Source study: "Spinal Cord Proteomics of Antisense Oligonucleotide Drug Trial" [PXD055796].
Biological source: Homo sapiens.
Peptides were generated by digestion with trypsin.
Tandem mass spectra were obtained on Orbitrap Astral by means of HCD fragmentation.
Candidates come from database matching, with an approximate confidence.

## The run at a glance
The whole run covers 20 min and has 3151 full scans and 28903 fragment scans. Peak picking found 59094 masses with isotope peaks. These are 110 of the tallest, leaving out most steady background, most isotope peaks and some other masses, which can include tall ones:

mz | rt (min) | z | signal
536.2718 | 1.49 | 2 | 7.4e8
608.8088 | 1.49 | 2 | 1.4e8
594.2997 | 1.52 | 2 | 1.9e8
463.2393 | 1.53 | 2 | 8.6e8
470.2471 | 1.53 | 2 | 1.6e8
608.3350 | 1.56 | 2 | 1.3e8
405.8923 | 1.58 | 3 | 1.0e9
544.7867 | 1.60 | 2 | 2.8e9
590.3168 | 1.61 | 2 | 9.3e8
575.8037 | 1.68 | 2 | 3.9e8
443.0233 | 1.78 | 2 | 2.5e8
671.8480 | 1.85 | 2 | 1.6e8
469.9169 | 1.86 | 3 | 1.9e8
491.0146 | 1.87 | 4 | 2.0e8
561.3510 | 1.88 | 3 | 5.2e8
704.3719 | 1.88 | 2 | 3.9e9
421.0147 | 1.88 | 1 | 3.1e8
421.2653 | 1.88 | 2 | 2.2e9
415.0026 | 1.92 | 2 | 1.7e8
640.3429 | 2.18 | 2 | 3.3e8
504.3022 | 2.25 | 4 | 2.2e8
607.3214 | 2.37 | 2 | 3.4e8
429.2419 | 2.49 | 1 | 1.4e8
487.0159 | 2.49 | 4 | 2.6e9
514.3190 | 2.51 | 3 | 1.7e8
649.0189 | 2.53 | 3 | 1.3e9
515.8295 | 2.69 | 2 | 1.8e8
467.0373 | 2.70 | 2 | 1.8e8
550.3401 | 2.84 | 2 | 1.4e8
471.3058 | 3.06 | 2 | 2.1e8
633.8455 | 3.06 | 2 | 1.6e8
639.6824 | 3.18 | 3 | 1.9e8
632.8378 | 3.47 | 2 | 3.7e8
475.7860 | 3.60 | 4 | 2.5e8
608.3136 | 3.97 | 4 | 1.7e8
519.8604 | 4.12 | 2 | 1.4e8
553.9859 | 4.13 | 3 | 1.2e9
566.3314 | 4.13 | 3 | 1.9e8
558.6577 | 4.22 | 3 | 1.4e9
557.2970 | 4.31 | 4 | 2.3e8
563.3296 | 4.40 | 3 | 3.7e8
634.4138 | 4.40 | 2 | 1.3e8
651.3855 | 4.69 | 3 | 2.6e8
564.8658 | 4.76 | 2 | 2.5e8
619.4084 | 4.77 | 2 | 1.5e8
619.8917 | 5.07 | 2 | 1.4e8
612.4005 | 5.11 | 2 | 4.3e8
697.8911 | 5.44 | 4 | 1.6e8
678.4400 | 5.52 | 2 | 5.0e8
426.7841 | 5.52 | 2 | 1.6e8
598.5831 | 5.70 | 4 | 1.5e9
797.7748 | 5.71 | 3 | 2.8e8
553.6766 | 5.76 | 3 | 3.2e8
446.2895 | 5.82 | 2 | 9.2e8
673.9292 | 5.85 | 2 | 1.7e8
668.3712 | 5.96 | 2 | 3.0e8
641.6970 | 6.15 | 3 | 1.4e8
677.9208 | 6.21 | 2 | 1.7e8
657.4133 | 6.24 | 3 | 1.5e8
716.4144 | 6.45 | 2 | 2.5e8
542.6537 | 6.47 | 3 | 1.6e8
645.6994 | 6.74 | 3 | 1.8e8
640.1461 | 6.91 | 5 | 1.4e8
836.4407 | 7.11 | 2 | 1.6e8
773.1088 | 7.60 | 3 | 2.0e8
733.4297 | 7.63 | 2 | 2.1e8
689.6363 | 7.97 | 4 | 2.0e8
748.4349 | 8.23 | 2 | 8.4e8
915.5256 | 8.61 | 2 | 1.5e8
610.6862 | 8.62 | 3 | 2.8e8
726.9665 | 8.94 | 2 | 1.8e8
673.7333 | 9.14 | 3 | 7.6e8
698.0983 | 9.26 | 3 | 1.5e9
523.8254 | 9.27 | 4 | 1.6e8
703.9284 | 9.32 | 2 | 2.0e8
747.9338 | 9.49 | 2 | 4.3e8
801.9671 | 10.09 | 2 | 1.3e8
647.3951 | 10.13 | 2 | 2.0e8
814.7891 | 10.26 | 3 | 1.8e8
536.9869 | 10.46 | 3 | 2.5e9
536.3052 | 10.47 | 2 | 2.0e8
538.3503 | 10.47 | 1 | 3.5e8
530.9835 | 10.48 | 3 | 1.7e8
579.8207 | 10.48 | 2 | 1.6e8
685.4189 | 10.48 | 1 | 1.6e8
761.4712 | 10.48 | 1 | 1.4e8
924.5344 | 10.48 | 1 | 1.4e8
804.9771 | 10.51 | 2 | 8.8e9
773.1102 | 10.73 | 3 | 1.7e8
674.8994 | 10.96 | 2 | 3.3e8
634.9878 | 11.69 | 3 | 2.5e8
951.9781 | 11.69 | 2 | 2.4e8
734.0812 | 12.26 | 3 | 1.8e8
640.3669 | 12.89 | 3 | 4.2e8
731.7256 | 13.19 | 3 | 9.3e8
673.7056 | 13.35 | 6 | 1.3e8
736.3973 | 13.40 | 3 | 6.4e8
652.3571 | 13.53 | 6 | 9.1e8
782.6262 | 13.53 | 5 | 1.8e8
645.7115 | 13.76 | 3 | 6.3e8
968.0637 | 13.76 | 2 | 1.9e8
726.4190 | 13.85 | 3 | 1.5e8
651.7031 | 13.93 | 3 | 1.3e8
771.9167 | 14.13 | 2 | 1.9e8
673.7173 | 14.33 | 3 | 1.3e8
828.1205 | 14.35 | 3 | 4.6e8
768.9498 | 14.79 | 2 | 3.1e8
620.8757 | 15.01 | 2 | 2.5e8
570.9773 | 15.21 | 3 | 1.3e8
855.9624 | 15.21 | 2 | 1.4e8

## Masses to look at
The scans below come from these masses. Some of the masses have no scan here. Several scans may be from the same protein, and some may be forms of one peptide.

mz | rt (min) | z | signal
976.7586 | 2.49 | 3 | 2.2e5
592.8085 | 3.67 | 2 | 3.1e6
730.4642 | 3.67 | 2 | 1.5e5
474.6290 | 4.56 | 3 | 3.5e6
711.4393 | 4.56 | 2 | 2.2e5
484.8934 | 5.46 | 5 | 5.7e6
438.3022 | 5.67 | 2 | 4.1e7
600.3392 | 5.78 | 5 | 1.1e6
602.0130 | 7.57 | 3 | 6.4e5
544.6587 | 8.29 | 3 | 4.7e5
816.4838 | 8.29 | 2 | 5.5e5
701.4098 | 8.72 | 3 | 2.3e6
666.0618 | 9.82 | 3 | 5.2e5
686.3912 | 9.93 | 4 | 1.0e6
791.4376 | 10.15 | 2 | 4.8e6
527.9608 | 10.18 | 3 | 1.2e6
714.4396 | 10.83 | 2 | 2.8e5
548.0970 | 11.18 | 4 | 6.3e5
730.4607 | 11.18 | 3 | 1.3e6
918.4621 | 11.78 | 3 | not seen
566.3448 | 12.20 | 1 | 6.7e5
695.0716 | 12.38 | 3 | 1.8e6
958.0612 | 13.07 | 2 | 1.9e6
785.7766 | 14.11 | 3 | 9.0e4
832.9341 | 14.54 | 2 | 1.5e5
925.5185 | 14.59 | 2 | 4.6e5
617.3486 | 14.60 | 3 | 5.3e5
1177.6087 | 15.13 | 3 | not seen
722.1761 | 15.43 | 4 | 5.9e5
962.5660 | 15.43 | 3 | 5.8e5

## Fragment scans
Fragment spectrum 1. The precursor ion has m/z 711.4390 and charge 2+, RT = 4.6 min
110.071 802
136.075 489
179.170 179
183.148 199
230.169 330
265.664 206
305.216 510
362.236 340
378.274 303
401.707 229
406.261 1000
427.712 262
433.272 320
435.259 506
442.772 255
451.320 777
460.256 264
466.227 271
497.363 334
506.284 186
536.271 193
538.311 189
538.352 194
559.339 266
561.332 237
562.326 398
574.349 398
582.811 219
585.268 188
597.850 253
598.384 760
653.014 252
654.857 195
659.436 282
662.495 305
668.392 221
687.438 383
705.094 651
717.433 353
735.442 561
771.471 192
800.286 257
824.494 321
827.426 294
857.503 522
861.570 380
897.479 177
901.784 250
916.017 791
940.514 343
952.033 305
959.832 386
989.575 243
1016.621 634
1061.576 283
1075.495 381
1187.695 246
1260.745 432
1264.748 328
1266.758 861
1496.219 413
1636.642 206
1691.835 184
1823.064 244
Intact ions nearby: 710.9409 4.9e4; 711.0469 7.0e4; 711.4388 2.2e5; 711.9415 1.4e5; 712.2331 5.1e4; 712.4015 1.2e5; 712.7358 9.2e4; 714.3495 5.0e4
What each peak is: b1 at 406.261; Imm-H at 110.071; y1 at 451.320; y2 at 598.384; y6 at 1016.621; y3 at 735.442; intact tag at 305.216; b3 at 574.349; b4 at 687.438; y3-H2O at 717.433; b5 at 824.494; a4 at 659.436
Peptide call: [+304.2071]-TPALHFK[+304.2071]
Reliability: 0.98
Alternatives: n/a
Source protein: Apolipoprotein B-100 (APOB, P04114)

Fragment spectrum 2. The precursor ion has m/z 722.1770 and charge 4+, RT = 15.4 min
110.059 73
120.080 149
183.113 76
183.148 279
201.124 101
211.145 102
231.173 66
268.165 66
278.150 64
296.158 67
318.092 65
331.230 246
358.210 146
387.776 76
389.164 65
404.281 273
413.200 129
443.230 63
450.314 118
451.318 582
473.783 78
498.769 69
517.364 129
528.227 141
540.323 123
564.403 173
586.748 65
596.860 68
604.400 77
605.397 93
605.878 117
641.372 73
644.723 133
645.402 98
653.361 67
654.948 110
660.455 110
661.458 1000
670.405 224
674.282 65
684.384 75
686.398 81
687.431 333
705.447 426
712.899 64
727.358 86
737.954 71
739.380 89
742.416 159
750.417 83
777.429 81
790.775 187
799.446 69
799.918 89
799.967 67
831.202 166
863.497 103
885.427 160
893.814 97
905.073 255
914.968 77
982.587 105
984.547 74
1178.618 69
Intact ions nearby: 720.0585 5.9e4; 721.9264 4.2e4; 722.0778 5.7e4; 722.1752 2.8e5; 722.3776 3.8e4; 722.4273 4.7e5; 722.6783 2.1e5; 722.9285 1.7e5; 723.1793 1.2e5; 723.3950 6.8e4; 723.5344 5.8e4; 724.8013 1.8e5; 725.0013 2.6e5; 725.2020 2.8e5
What each peak is: y3 at 661.458; y1 at 451.318; b4 at 705.447; b4-H2O at 687.431; int(PI-CO) at 183.148; b1 at 404.281; y3^2 at 331.230; y2 at 564.403; Imm-F at 120.080; int(PIF) at 358.210; int(PISDD) at 528.227; b2 at 517.364; int(PISD) at 413.200; b7-H2O at 982.587; int(PI) at 211.145; int(IS) at 201.124; b3 at 604.400; y4^2 at 387.776; int(IS-H2O) at 183.113; int(TPP) at 296.158; int(PPTPIF) at 653.361; int(SDD) at 318.092; int(TPP-H2O) at 278.150
Peptide call: [+304.2071]-VISTPPTPIFPISDDVGAIPIK[+304.2071]
Reliability: 0.90
Alternatives: n/a
Source protein: Receptor-type tyrosine-protein phosphatase zeta (PTPRZ1, P23471)

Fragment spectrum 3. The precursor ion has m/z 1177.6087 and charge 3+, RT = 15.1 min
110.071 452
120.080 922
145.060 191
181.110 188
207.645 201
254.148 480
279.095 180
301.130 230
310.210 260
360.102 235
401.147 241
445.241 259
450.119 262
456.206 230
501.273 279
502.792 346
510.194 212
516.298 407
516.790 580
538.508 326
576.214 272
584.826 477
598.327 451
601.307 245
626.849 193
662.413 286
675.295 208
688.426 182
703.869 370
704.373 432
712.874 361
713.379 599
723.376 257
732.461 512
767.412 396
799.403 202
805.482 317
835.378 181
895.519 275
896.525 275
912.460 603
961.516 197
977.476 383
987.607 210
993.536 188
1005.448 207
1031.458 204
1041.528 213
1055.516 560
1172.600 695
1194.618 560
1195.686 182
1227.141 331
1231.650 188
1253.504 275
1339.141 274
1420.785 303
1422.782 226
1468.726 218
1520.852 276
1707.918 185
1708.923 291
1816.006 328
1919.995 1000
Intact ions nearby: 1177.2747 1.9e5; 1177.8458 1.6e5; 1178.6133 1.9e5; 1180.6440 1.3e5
What each peak is: y17 at 1919.995; Imm-F at 120.080; b9^2 13C at 713.379; b6^2 at 516.790; b15^2 at 1055.516; b4 at 732.461; int(GVP) at 254.148; Imm-H at 110.071; b7^2 at 598.327; b9-NH3^2 at 704.373; b13^2 at 977.476; b9-H2O^2 at 703.869; b9^2 at 712.874; y12 at 1420.785; y15 13C at 1708.923; b5 13C at 896.525; b5 at 895.519; int(LPV) at 310.210; int(PDMG) at 401.147; y15 at 1707.918
Peptide call: [+304.2071]-VVTQYHYTQWPDMGVPEYSLPVLTFVR as its M+1 isotope
Reliability: 0.90
Alternatives: n/a
Source protein: Receptor-type tyrosine-protein phosphatase zeta (PTPRZ1, P23471)

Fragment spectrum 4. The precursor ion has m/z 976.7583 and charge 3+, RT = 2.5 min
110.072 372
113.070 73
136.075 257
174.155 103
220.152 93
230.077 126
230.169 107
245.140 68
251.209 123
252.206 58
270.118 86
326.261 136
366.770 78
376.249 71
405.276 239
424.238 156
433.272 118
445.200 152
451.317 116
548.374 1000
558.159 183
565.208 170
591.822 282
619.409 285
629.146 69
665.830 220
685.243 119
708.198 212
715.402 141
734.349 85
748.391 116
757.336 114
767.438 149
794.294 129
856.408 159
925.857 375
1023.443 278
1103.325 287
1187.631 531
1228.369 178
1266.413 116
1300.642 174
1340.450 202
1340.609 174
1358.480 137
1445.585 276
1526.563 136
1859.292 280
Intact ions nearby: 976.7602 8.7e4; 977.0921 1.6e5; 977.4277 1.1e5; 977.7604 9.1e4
What each peak is: y2 at 548.374; b12^2 at 925.857; Imm-H at 110.072; y3 at 619.409; b5 at 1023.443; a1 at 405.276; y9^2 at 665.830; b1 at 433.272; y1 at 451.317; b3 at 748.391
Peptide call: [+304.2071]-QWEC[+57.0215]DGENDC[+57.0215]HDQSDEAPK[+304.2071]
Reliability: 0.90
Alternatives: n/a
Source protein: Prolow-density lipoprotein receptor-related protein 1 (LRP1, Q07954)

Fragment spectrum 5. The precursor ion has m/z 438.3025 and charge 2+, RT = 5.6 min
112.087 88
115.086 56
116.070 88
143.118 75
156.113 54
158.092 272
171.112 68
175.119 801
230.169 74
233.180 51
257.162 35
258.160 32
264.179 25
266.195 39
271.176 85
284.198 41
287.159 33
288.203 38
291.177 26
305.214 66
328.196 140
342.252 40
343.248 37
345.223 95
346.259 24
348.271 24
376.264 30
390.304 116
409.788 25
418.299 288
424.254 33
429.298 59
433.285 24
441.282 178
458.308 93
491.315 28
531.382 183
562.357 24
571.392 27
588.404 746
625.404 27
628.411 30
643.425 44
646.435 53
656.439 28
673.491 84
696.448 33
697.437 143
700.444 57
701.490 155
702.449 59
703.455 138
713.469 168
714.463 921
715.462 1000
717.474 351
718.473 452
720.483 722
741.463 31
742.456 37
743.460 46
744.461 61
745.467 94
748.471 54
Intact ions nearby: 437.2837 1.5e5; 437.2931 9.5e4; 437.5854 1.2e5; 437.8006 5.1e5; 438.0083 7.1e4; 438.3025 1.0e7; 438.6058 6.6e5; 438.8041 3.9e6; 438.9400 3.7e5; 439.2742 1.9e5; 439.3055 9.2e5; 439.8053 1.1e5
What each peak is: none made
Peptide call: not identified

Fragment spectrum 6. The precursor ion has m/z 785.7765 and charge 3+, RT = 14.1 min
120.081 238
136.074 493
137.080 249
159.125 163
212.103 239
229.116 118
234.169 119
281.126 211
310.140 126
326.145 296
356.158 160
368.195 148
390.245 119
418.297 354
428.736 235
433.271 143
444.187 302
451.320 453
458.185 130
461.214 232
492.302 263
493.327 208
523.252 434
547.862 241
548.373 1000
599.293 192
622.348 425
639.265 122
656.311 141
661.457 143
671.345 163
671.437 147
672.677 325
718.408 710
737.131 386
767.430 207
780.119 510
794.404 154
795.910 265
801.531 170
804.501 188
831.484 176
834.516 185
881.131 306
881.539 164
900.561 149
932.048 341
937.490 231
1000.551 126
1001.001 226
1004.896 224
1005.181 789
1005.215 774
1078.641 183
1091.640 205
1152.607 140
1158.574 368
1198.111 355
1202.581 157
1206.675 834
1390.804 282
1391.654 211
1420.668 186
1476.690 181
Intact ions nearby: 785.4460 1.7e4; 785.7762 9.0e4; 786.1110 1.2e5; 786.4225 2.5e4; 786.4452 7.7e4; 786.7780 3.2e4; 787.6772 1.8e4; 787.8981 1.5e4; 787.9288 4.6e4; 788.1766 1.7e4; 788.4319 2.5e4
What each peak is: y2 at 548.373; b8 at 1206.675; b4 at 718.408; Imm-Y at 136.074; y1 at 451.320; b1 at 418.297; int(PNN) at 326.145; Imm-F at 120.081; b7 at 1091.640; b5 at 831.484; y3 at 661.457
Peptide call: [+304.2071]-IEGNLIFDPNNYLPK[+304.2071]
Reliability: 0.99
Alternatives: n/a
Source protein: Apolipoprotein B-100 (APOB, P04114)

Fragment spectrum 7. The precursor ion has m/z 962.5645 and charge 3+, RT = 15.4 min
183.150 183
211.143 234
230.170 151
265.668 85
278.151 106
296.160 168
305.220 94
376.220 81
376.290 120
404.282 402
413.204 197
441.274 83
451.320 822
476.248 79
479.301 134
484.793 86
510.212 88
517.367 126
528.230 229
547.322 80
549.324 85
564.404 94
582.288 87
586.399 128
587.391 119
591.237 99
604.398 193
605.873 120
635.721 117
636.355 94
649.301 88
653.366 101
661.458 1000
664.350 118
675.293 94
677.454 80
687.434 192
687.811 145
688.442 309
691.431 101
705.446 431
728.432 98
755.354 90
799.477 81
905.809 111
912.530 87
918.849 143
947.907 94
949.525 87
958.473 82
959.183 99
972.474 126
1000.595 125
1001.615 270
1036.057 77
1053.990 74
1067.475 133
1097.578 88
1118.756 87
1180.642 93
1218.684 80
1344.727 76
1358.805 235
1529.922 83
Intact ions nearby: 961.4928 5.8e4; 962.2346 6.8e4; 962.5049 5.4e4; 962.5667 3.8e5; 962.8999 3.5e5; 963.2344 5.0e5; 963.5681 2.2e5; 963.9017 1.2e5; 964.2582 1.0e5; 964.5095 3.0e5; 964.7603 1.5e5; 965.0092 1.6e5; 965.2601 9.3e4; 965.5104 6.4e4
Same neutral mass as scan 2, in a different charge state and at about the same time. Shared peaks include scan 2's b1, b2, b3, b4, y1, y2 and y3.
What each peak is: y3 at 661.458; y1 at 451.320; b4 at 705.446; b1 at 404.282; int(PISDD) at 528.230; int(PISD) at 413.204; b3 at 604.398; b4-H2O at 687.434; int(TPP) at 296.160; b2 at 517.367; b7 at 1000.595; a1 at 376.290; int(TPP-H2O) at 278.151; int(PPTPIF) at 653.366; y2 at 564.404; a4 at 677.454
Peptide call: [+304.2071]-VISTPPTPIFPISDDVGAIPIK[+304.2071]
Reliability: 0.90
Alternatives: n/a
Source protein: Receptor-type tyrosine-protein phosphatase zeta (PTPRZ1, P23471)

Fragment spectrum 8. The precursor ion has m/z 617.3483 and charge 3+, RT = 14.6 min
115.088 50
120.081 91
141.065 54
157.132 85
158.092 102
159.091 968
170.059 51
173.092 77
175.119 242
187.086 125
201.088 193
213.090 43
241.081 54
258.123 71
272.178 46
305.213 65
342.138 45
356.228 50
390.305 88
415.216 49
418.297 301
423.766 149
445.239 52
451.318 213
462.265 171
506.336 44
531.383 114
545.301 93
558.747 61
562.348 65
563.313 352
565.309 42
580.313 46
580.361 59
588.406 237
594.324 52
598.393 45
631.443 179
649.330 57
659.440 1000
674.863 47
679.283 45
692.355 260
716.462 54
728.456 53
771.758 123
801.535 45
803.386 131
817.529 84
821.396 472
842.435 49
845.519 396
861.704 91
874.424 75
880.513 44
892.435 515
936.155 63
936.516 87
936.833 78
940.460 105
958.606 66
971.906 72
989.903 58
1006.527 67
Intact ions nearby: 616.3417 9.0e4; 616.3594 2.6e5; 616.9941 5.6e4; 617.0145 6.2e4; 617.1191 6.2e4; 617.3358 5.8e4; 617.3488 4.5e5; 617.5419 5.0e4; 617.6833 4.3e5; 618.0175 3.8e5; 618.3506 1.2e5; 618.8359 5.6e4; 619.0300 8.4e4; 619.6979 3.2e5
What each peak is: b4 at 659.440; Imm-W at 159.091; y8 at 892.435; y7 at 821.396; b5 at 845.519; y5 at 563.313; b1 at 418.297; y6 at 692.355; y1 at 175.119; b3 at 588.406; int(AE) at 201.088; a4 at 631.443; y4 at 462.265; y7-H2O at 803.386; b2 at 531.383; y1-NH3 at 158.092; y5-H2O at 545.301; a1 at 390.305; a5 at 817.529; int(AE-CO) at 173.092; y8-H2O at 874.424; int(AW) at 258.123; b6 at 958.606; intact tag at 305.213; y4-NH3 at 445.239
Peptide call: [+304.2071]-ILGAWLAEETSSLR
Reliability: 0.99
Alternatives: n/a
Source protein: Neurochondrin (NCDN, Q9UBB6)

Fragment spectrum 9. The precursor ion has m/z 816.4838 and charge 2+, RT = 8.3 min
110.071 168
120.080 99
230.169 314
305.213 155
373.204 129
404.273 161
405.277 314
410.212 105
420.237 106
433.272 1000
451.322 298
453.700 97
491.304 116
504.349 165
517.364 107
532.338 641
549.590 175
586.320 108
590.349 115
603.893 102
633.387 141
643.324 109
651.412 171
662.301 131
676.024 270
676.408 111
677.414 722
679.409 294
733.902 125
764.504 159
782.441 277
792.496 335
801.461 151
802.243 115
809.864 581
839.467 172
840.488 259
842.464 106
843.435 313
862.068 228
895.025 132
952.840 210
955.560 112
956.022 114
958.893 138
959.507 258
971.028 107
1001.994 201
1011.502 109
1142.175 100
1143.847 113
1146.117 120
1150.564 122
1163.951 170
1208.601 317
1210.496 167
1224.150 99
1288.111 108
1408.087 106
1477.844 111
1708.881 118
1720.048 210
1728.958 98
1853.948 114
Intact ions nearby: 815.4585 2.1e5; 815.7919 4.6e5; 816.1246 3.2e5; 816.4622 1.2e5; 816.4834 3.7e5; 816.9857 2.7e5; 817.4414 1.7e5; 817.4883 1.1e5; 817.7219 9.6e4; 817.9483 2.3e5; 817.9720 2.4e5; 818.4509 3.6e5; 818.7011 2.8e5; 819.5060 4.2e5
What each peak is: b1 at 433.272; y3 at 677.414; b2 at 532.338; b4 at 792.496; a1 at 405.277; y1 at 451.322; b3 at 679.409; y4 at 840.488; a3 at 651.412; a2 at 504.349; a4 at 764.504; intact tag at 305.213; b5 at 955.560; Imm-F at 120.080
Peptide call: [+304.2071]-QVFLYPEK[+304.2071]
Reliability: 0.99
Alternatives: n/a
Source protein: Apolipoprotein B-100 (APOB, P04114)

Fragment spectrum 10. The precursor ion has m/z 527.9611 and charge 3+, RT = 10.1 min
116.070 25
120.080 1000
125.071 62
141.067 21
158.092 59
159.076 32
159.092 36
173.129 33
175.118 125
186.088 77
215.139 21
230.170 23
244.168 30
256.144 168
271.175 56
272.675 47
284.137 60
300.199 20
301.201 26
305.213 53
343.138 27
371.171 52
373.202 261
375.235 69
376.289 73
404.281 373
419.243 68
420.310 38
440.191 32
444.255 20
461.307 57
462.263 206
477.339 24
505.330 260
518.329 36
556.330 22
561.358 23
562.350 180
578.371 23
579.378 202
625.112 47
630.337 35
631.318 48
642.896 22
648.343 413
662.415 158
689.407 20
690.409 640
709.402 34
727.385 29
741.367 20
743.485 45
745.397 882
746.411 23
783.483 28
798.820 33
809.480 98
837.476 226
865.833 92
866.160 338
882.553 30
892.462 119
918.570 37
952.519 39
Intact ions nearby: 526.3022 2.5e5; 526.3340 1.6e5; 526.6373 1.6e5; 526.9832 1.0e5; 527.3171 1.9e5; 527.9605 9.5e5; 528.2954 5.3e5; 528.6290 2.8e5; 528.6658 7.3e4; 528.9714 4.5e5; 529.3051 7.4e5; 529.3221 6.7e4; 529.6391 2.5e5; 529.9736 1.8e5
What each peak is: Imm-F at 120.080; y6 at 745.397; b4 at 690.409; y5 at 648.343; b1 at 404.281; y6^2 at 373.202; b2 at 505.330; b5 at 837.476; y4 at 462.263; b3 at 562.350; int(PW-CO) at 256.144; a4 at 662.415; y1 at 175.118; y7 at 892.462; a5 at 809.480; int(GQ) at 186.088; a1 at 376.289; y3 at 375.235; int(PW) at 284.137; y1-NH3 at 158.092; y2-NH3 at 271.175; intact tag at 305.213; int(PWS) at 371.171; y5-NH3 at 631.318; Imm-W at 159.092; y5-H2O at 630.337; int(TG) at 159.076; y6-H2O at 727.385; a2 at 477.339; int(TG-H2O) at 141.067; y4-H2O at 444.255
Peptide call: [+304.2071]-VTGQFPWSSLR
Reliability: 0.99
Alternatives: n/a
Source protein: Sorting and assembly machinery component 50 homolog (SAMM50, Q9Y512)

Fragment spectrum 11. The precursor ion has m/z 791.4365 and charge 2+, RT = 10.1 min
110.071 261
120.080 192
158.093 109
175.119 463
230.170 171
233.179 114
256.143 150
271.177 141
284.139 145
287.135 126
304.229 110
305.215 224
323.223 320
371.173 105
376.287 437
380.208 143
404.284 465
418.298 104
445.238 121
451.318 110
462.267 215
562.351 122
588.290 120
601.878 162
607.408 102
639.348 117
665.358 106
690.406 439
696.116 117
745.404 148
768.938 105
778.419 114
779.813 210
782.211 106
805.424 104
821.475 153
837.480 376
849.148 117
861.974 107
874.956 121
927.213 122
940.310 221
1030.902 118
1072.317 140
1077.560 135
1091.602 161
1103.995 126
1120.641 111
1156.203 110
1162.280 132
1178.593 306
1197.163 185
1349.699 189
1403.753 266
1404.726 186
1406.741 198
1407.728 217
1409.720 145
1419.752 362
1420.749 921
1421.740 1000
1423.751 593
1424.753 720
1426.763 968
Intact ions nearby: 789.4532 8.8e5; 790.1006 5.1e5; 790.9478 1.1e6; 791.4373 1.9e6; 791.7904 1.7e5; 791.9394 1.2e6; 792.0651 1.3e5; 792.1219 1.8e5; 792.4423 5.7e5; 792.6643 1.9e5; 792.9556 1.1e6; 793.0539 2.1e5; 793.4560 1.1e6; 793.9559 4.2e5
Same neutral mass as scan 10, at another charge and at about the same time. Recurring here: that scan's b1, b3, b4, b5, y1, y4 and y6.
What each peak is: b1 at 404.284; y1 at 175.119; b4 at 690.406; a1 at 376.287; b5 at 837.480; y10 at 1178.593; intact tag at 305.215; y4 at 462.267; Imm-F at 120.080; y6 at 745.404; y2-NH3 at 271.177; y9 at 1077.560; int(TGQ) at 287.135; b3 at 562.351; y4-NH3 at 445.238; y1-NH3 at 158.093; int(PWS) at 371.173
Peptide call: [+304.2071]-VTGQFPWSSLR
Reliability: 0.99
Alternatives: n/a
Source protein: Sorting and assembly machinery component 50 homolog (SAMM50, Q9Y512)

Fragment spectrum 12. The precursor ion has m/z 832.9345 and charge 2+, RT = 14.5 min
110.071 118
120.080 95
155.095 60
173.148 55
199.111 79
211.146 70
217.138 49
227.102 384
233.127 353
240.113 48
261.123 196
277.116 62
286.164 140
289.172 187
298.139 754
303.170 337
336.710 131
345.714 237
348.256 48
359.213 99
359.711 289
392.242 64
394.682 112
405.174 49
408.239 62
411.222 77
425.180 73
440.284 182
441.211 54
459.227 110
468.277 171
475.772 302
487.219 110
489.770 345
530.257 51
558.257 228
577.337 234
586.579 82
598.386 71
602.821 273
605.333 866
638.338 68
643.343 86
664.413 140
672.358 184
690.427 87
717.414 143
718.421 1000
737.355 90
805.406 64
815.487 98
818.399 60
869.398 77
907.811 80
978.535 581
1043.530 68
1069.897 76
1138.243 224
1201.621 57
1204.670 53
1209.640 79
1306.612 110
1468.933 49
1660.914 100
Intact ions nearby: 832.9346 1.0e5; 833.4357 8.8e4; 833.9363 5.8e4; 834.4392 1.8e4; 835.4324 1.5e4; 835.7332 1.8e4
What each peak is: none made
Peptide call: none found

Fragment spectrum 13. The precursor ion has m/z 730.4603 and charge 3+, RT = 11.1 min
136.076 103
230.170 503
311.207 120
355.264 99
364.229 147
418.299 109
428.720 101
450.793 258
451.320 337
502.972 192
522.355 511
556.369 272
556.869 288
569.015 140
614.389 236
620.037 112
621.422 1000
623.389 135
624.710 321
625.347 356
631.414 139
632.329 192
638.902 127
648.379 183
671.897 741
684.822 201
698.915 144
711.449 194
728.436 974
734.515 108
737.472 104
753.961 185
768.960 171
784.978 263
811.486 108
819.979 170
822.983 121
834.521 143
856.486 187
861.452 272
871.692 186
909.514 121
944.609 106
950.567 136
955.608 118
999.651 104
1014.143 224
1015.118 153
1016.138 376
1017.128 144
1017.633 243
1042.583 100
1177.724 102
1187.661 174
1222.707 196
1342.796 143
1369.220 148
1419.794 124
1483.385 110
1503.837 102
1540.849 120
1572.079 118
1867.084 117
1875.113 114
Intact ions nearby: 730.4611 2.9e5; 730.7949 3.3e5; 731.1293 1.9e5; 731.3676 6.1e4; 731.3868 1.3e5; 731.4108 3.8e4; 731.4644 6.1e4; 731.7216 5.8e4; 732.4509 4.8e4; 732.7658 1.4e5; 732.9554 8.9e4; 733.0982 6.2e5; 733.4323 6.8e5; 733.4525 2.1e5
What each peak is: y3 at 621.422; b7^2 at 728.436; b6^2 at 671.897; y2 at 522.355; y1 at 451.320; b4^2 at 556.869; b8^2 at 784.978; b2^2 at 450.793; b5^2 at 614.389; b6 at 1342.796; b9^2 at 834.521; y4 at 734.515; y6-H2O at 944.609; b3 at 999.651; Imm-Y at 136.076
Peptide call: [+304.2071]-K[+304.2071]YVLDDLIVAK[+304.2071]
Reliability: 0.99
Alternatives: n/a
Source protein: Exocyst complex component 3 (EXOC3, O60645)

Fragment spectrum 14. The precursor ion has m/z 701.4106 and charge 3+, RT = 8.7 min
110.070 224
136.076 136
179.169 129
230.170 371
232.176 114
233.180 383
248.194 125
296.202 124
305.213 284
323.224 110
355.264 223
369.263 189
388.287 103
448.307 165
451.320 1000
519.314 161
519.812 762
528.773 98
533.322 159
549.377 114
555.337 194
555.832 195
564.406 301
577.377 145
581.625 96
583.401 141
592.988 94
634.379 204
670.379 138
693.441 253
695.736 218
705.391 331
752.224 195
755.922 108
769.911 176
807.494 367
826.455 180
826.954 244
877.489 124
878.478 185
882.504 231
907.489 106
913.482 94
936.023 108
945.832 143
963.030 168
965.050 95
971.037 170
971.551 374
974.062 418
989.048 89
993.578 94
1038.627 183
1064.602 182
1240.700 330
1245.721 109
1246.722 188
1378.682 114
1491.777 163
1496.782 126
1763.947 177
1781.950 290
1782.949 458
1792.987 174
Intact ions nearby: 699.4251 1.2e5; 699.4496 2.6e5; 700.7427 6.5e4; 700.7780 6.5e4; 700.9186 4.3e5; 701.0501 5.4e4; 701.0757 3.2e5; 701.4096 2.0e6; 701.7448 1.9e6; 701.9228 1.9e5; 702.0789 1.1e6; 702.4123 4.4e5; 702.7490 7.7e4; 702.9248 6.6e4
What each peak is: y1 at 451.320; b3^2 at 519.812; y4 at 807.494; b6^2 at 705.391; y2 at 564.406; intact tag at 305.213; y3 at 693.441; b8^2 13C at 826.954; precursor-NH3^3 at 695.736; b4^2 at 555.337; b1^2 at 369.263; b3 at 1038.627; y6 at 1064.602; b8^2 at 826.455; b7^2 at 769.911; y5 at 993.578
Peptide call: [+304.2071]-K[+304.2071]WDAWNELK[+304.2071]
Reliability: 0.99
Alternatives: n/a
Source protein: Acyl-CoA-binding protein (DBI, P07108)

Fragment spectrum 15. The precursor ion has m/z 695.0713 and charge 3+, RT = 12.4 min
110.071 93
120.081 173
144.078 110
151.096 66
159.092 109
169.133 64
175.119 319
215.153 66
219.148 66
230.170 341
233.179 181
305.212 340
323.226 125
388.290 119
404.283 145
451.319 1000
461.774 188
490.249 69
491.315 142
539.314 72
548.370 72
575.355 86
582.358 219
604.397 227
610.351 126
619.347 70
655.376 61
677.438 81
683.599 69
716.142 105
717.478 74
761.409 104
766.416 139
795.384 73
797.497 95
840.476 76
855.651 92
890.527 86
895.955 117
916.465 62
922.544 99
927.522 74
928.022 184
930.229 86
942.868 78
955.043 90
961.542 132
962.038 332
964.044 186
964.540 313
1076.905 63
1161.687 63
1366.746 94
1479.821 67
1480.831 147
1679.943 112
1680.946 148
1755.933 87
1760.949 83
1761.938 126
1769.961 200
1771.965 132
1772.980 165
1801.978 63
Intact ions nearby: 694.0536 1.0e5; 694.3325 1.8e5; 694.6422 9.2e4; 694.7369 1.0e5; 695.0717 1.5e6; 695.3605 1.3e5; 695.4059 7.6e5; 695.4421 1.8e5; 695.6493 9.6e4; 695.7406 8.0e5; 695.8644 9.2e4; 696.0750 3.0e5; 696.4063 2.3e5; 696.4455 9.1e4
What each peak is: intact tag at 305.212; y1 at 175.119; b3 at 604.397; y4^2 at 461.774; y11 13C at 1680.946; b1 at 404.283; b2 at 491.315; y7-H2O^2 at 610.351; y11 at 1679.943; Imm-W at 159.092; y4 at 922.544; b9^2 at 797.497; y8 at 1366.746; b11^2 at 955.043; b10^2 at 890.527; y11^2 at 840.476; b4 at 717.478; y7^2 at 619.347; y3 at 490.249; y9 at 1479.821; b8 at 1161.687
Peptide call: [+304.2071]-VSILESLDK[+304.2071]WER
Reliability: 0.99
Alternatives: n/a
Source protein: cAMP-dependent protein kinase type I-alpha regulatory subunit (PRKAR1A, P10644)

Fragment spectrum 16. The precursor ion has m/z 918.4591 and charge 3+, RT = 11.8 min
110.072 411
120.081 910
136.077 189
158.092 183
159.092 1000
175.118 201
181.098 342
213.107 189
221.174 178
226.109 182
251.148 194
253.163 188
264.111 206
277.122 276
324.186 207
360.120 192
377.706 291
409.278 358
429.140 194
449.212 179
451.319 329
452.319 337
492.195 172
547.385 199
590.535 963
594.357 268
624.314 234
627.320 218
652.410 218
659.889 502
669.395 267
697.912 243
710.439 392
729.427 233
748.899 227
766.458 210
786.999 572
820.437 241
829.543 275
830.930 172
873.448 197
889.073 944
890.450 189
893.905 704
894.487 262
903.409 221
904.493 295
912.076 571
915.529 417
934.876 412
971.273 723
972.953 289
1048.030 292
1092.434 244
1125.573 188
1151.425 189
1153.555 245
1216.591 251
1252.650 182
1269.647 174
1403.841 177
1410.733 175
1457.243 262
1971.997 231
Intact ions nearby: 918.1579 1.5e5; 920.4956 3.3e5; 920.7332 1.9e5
What each peak is: Imm-W at 159.092; Imm-F at 120.081; y4 at 710.439; y1 at 451.319; b8 at 1153.555; b5 at 820.437; a8 at 1125.573; b9 at 1252.650
Peptide call: [+304.2071]-LGQGC[+57.0215]FGEVWM[+15.9949]GTWNGTTK[+304.2071]
Reliability: 0.90
Alternatives: n/a
Source protein: Tyrosine-protein kinase Yes (YES1, P07947)

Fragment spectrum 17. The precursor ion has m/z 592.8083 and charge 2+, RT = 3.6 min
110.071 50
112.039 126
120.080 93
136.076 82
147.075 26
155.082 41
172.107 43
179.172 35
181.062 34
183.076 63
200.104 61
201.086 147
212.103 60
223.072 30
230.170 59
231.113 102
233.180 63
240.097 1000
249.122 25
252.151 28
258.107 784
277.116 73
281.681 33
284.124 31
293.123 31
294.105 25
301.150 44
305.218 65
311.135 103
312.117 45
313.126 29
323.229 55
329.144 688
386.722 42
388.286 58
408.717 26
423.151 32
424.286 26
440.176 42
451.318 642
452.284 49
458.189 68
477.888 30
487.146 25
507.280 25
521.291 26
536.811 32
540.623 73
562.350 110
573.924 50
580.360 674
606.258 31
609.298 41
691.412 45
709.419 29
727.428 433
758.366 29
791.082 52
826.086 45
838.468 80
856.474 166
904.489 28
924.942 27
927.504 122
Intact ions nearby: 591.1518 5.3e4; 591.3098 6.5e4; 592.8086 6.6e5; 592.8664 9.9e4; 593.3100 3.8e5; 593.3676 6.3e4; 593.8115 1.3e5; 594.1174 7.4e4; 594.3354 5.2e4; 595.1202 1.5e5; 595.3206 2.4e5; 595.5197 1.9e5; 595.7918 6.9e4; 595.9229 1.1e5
What each peak is: b2-H2O at 240.097; b2 at 258.107; b3 at 329.144; y2 at 580.360; y1 at 451.318; y3 at 727.428; y4 at 856.474; int(AE) at 201.086; y5 at 927.504; y2-H2O at 562.350; b3-H2O at 311.135; Imm-F at 120.080; int(EF) at 277.116; b4 at 458.189; int(AE-H2O) at 183.076; int(QA) at 200.104; b3-NH3 at 312.117; a3 at 301.150; int(QA-CO) at 172.107; b4-H2O at 440.176; y3-H2O at 709.419; int(EF-CO) at 249.122
Peptide call: [+42.0106]-SQAEFEK[+304.2071]
Reliability: 0.99
Alternatives: n/a
Source protein: Acyl-CoA-binding protein (DBI, P07108)

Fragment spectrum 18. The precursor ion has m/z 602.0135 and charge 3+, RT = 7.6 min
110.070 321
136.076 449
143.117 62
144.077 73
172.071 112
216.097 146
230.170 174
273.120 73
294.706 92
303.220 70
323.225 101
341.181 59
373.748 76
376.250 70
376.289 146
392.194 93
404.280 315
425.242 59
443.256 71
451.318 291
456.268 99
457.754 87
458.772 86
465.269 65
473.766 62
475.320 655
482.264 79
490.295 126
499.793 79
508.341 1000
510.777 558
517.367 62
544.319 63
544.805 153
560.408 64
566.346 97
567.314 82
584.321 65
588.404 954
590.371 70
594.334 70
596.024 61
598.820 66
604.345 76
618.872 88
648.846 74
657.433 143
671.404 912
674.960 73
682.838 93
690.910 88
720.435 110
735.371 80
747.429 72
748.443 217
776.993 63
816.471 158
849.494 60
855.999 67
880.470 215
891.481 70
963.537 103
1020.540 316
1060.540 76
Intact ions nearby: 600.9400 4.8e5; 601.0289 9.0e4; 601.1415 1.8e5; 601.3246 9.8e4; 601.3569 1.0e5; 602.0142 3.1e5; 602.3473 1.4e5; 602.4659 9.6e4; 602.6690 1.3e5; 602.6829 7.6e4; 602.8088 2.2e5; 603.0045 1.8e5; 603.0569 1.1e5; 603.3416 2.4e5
What each peak is: y2 at 508.341; b3 at 588.404; y3 at 671.404; b2 at 475.320; Imm-Y at 136.076; b7 at 1020.540; b1 at 404.280; y1 at 451.318; b4 at 748.443; int(TN) at 216.097; a1 at 376.289; int(NG) at 172.071; a4 at 720.435; b6 at 963.537; int(TNG) at 273.120; int(NG-CO) at 144.077; a3 at 560.408; b5 at 849.494
Peptide call: [+304.2071]-VAIC[+57.0215]TNGLYGK[+304.2071]
Reliability: 0.99
Alternatives: n/a
Source protein: Receptor-type tyrosine-protein phosphatase zeta (PTPRZ1, P23471)

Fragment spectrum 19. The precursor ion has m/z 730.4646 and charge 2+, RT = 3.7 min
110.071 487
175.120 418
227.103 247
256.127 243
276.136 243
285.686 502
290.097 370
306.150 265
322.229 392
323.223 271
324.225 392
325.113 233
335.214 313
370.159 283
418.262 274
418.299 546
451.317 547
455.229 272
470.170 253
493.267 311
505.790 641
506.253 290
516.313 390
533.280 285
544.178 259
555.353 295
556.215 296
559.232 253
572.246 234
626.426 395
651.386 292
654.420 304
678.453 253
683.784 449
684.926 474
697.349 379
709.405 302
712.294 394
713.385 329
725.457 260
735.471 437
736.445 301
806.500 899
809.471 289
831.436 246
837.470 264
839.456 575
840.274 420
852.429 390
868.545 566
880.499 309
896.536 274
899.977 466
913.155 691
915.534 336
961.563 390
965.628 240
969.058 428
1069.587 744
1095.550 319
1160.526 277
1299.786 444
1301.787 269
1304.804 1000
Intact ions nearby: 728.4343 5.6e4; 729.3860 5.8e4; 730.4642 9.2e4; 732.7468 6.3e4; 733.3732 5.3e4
What each peak is: y5 at 806.500; y1 at 451.317; b1 at 418.299; Imm-H at 110.071; y4 at 735.471; a3 at 626.426; b3 at 654.420; b2 at 555.353; b6 at 896.536; b4 at 725.457; y3 at 678.453
Peptide call: [+304.2071]-LHVAGNLK[+304.2071]
Reliability: 0.99
Alternatives: n/a
Source protein: Apolipoprotein B-100 (APOB, P04114)

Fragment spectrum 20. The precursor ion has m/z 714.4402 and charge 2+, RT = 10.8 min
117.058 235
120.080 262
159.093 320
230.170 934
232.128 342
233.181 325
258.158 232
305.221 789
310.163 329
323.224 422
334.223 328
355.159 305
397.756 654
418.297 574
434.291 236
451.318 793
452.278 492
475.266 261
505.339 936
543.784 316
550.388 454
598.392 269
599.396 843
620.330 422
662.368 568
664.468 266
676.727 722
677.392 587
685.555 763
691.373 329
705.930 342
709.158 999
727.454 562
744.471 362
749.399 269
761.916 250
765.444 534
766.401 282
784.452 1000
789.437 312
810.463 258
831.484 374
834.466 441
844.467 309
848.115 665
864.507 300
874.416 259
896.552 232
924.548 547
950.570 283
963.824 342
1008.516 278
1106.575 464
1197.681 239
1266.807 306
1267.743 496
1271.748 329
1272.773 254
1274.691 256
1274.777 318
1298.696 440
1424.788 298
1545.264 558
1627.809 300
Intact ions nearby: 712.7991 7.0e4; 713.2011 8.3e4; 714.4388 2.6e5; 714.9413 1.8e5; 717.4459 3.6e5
What each peak is: b2 at 505.339; y1 at 451.318; b1 at 418.297; precursor-NH3^2 at 705.930; y2 at 598.392; Imm-F at 120.080; y4 at 810.463; y1-NH3 at 434.291
Peptide call: [+304.2071]-LSLPDFK[+304.2071]
Reliability: 0.90
Alternatives: n/a
Source protein: Apolipoprotein B-100 (APOB, P04114)

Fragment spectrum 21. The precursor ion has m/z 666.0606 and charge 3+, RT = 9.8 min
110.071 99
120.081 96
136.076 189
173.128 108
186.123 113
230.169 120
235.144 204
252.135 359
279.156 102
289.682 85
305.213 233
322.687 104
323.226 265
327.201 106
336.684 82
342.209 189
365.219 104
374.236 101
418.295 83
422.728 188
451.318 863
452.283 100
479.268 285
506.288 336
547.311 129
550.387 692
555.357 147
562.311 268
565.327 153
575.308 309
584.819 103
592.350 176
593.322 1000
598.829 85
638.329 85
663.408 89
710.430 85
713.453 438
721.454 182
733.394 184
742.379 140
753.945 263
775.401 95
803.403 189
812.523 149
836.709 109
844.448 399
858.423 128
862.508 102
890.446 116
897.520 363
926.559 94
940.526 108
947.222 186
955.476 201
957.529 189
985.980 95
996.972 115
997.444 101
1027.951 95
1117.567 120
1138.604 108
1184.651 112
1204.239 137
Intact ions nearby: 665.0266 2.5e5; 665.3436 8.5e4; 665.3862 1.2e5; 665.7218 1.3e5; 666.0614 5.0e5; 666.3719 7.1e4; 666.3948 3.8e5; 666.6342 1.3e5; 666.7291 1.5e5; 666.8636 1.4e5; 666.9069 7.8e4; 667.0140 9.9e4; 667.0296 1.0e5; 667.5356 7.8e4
What each peak is: b3 at 593.322; y1 at 451.318; y2 at 550.387; y3 at 713.453; b6 at 844.448; int(PPG) at 252.135; b2 at 506.288; b3-H2O at 575.308; intact tag at 305.213; b7 at 957.529; Imm-Y at 136.076; a3 at 565.327; y4 at 812.523; b9 at 1184.651; int(LNV) at 327.201; int(PPGL) at 365.219; y5 at 926.559
Peptide call: [+304.2071]-SNSPPGLLNVYVK[+304.2071]
Reliability: 0.99
Alternatives: n/a
Source protein: Receptor-type tyrosine-protein phosphatase mu (PTPRM, P28827)

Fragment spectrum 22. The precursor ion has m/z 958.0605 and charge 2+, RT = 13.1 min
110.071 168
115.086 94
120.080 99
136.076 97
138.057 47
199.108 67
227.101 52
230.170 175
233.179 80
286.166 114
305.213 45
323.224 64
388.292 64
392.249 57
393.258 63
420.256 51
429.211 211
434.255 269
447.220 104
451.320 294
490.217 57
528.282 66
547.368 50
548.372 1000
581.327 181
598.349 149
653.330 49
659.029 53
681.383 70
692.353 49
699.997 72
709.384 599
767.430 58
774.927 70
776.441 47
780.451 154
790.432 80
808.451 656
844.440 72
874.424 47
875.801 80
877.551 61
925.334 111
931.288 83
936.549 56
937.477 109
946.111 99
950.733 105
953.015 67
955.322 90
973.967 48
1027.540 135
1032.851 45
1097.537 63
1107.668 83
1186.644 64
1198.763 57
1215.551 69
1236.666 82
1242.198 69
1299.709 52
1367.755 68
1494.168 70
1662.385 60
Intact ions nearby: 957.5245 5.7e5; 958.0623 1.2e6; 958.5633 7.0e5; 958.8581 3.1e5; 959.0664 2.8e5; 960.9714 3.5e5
What each peak is: y2 at 548.372; b4 at 808.451; b3 at 709.384; y1 at 451.320; b1 at 434.255; b2 at 581.327; int(PTFT) at 447.220; Imm-F at 120.080; y7 at 1107.668; b8-H2O at 1236.666; b4-H2O at 790.432; a3 at 681.383; b9 at 1367.755; int(PT) at 199.108; b3-NH3 at 692.353; intact tag at 305.213
Peptide call: [+304.2071]-EFQVPTFTIPK[+304.2071]
Reliability: 0.99
Alternatives: n/a
Source protein: Apolipoprotein B-100 (APOB, P04114)

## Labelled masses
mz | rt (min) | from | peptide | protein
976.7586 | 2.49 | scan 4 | [+304.2071]-QWEC[+57.0215]DGENDC[+57.0215]HDQSDEAPK[+304.2071] | LRP1
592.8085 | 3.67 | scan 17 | [+42.0106]-SQAEFEK[+304.2071] | DBI
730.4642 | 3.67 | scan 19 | [+304.2071]-LHVAGNLK[+304.2071] | APOB
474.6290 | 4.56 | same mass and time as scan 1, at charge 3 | [+304.2071]-TPALHFK[+304.2071] | APOB
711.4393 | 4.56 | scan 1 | [+304.2071]-TPALHFK[+304.2071] | APOB
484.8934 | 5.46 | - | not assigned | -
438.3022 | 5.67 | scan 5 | not assigned | -
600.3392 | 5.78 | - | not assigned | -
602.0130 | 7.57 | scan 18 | [+304.2071]-VAIC[+57.0215]TNGLYGK[+304.2071] | PTPRZ1
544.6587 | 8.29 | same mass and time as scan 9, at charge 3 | [+304.2071]-QVFLYPEK[+304.2071] | APOB
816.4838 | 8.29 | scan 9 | [+304.2071]-QVFLYPEK[+304.2071] | APOB
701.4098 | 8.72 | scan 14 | [+304.2071]-K[+304.2071]WDAWNELK[+304.2071] | DBI
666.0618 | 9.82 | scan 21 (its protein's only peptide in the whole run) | [+304.2071]-SNSPPGLLNVYVK[+304.2071] | PTPRM (rests on one peptide)
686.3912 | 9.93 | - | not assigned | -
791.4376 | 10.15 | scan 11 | [+304.2071]-VTGQFPWSSLR | SAMM50
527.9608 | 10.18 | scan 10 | [+304.2071]-VTGQFPWSSLR | SAMM50
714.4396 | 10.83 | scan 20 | [+304.2071]-LSLPDFK[+304.2071] | APOB
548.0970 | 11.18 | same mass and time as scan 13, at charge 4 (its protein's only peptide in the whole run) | [+304.2071]-K[+304.2071]YVLDDLIVAK[+304.2071] | EXOC3 (rests on one peptide)
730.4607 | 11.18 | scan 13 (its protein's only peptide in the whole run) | [+304.2071]-K[+304.2071]YVLDDLIVAK[+304.2071] | EXOC3 (rests on one peptide)
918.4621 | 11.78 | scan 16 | [+304.2071]-LGQGC[+57.0215]FGEVWM[+15.9949]GTWNGTTK[+304.2071] | YES1
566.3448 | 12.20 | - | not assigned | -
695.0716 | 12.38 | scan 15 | [+304.2071]-VSILESLDK[+304.2071]WER | PRKAR1A
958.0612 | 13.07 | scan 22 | [+304.2071]-EFQVPTFTIPK[+304.2071] | APOB
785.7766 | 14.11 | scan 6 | [+304.2071]-IEGNLIFDPNNYLPK[+304.2071] | APOB
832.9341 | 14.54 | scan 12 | not assigned | -
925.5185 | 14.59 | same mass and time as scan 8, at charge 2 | [+304.2071]-ILGAWLAEETSSLR | NCDN
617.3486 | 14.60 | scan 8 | [+304.2071]-ILGAWLAEETSSLR | NCDN
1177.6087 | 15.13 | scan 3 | [+304.2071]-VVTQYHYTQWPDMGVPEYSLPVLTFVR as its M+1 isotope | PTPRZ1
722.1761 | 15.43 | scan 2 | [+304.2071]-VISTPPTPIFPISDDVGAIPIK[+304.2071] | PTPRZ1
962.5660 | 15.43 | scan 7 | [+304.2071]-VISTPPTPIFPISDDVGAIPIK[+304.2071] | PTPRZ1

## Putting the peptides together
- Scans 1, 6, 9, 19, 20 and 22: 6 peptides of Apolipoprotein B-100 (APOB, P04114). These scans cover residues 140-147, 655-669, 1318-1324, 1334-1344, 1821-1828 and 3315-3321 of its 4563 residues.
- Scans 2, 3, 7 and 18: 3 peptides of Receptor-type tyrosine-protein phosphatase zeta (PTPRZ1, P23471). These scans cover residues 389-399, 1681-1702 and 1890-1916 of its 2315 residues.
- Scans 14 and 17: 2 peptides of Acyl-CoA-binding protein (DBI, P07108). These scans cover residues 2-8 and 55-63 of its 87 residues.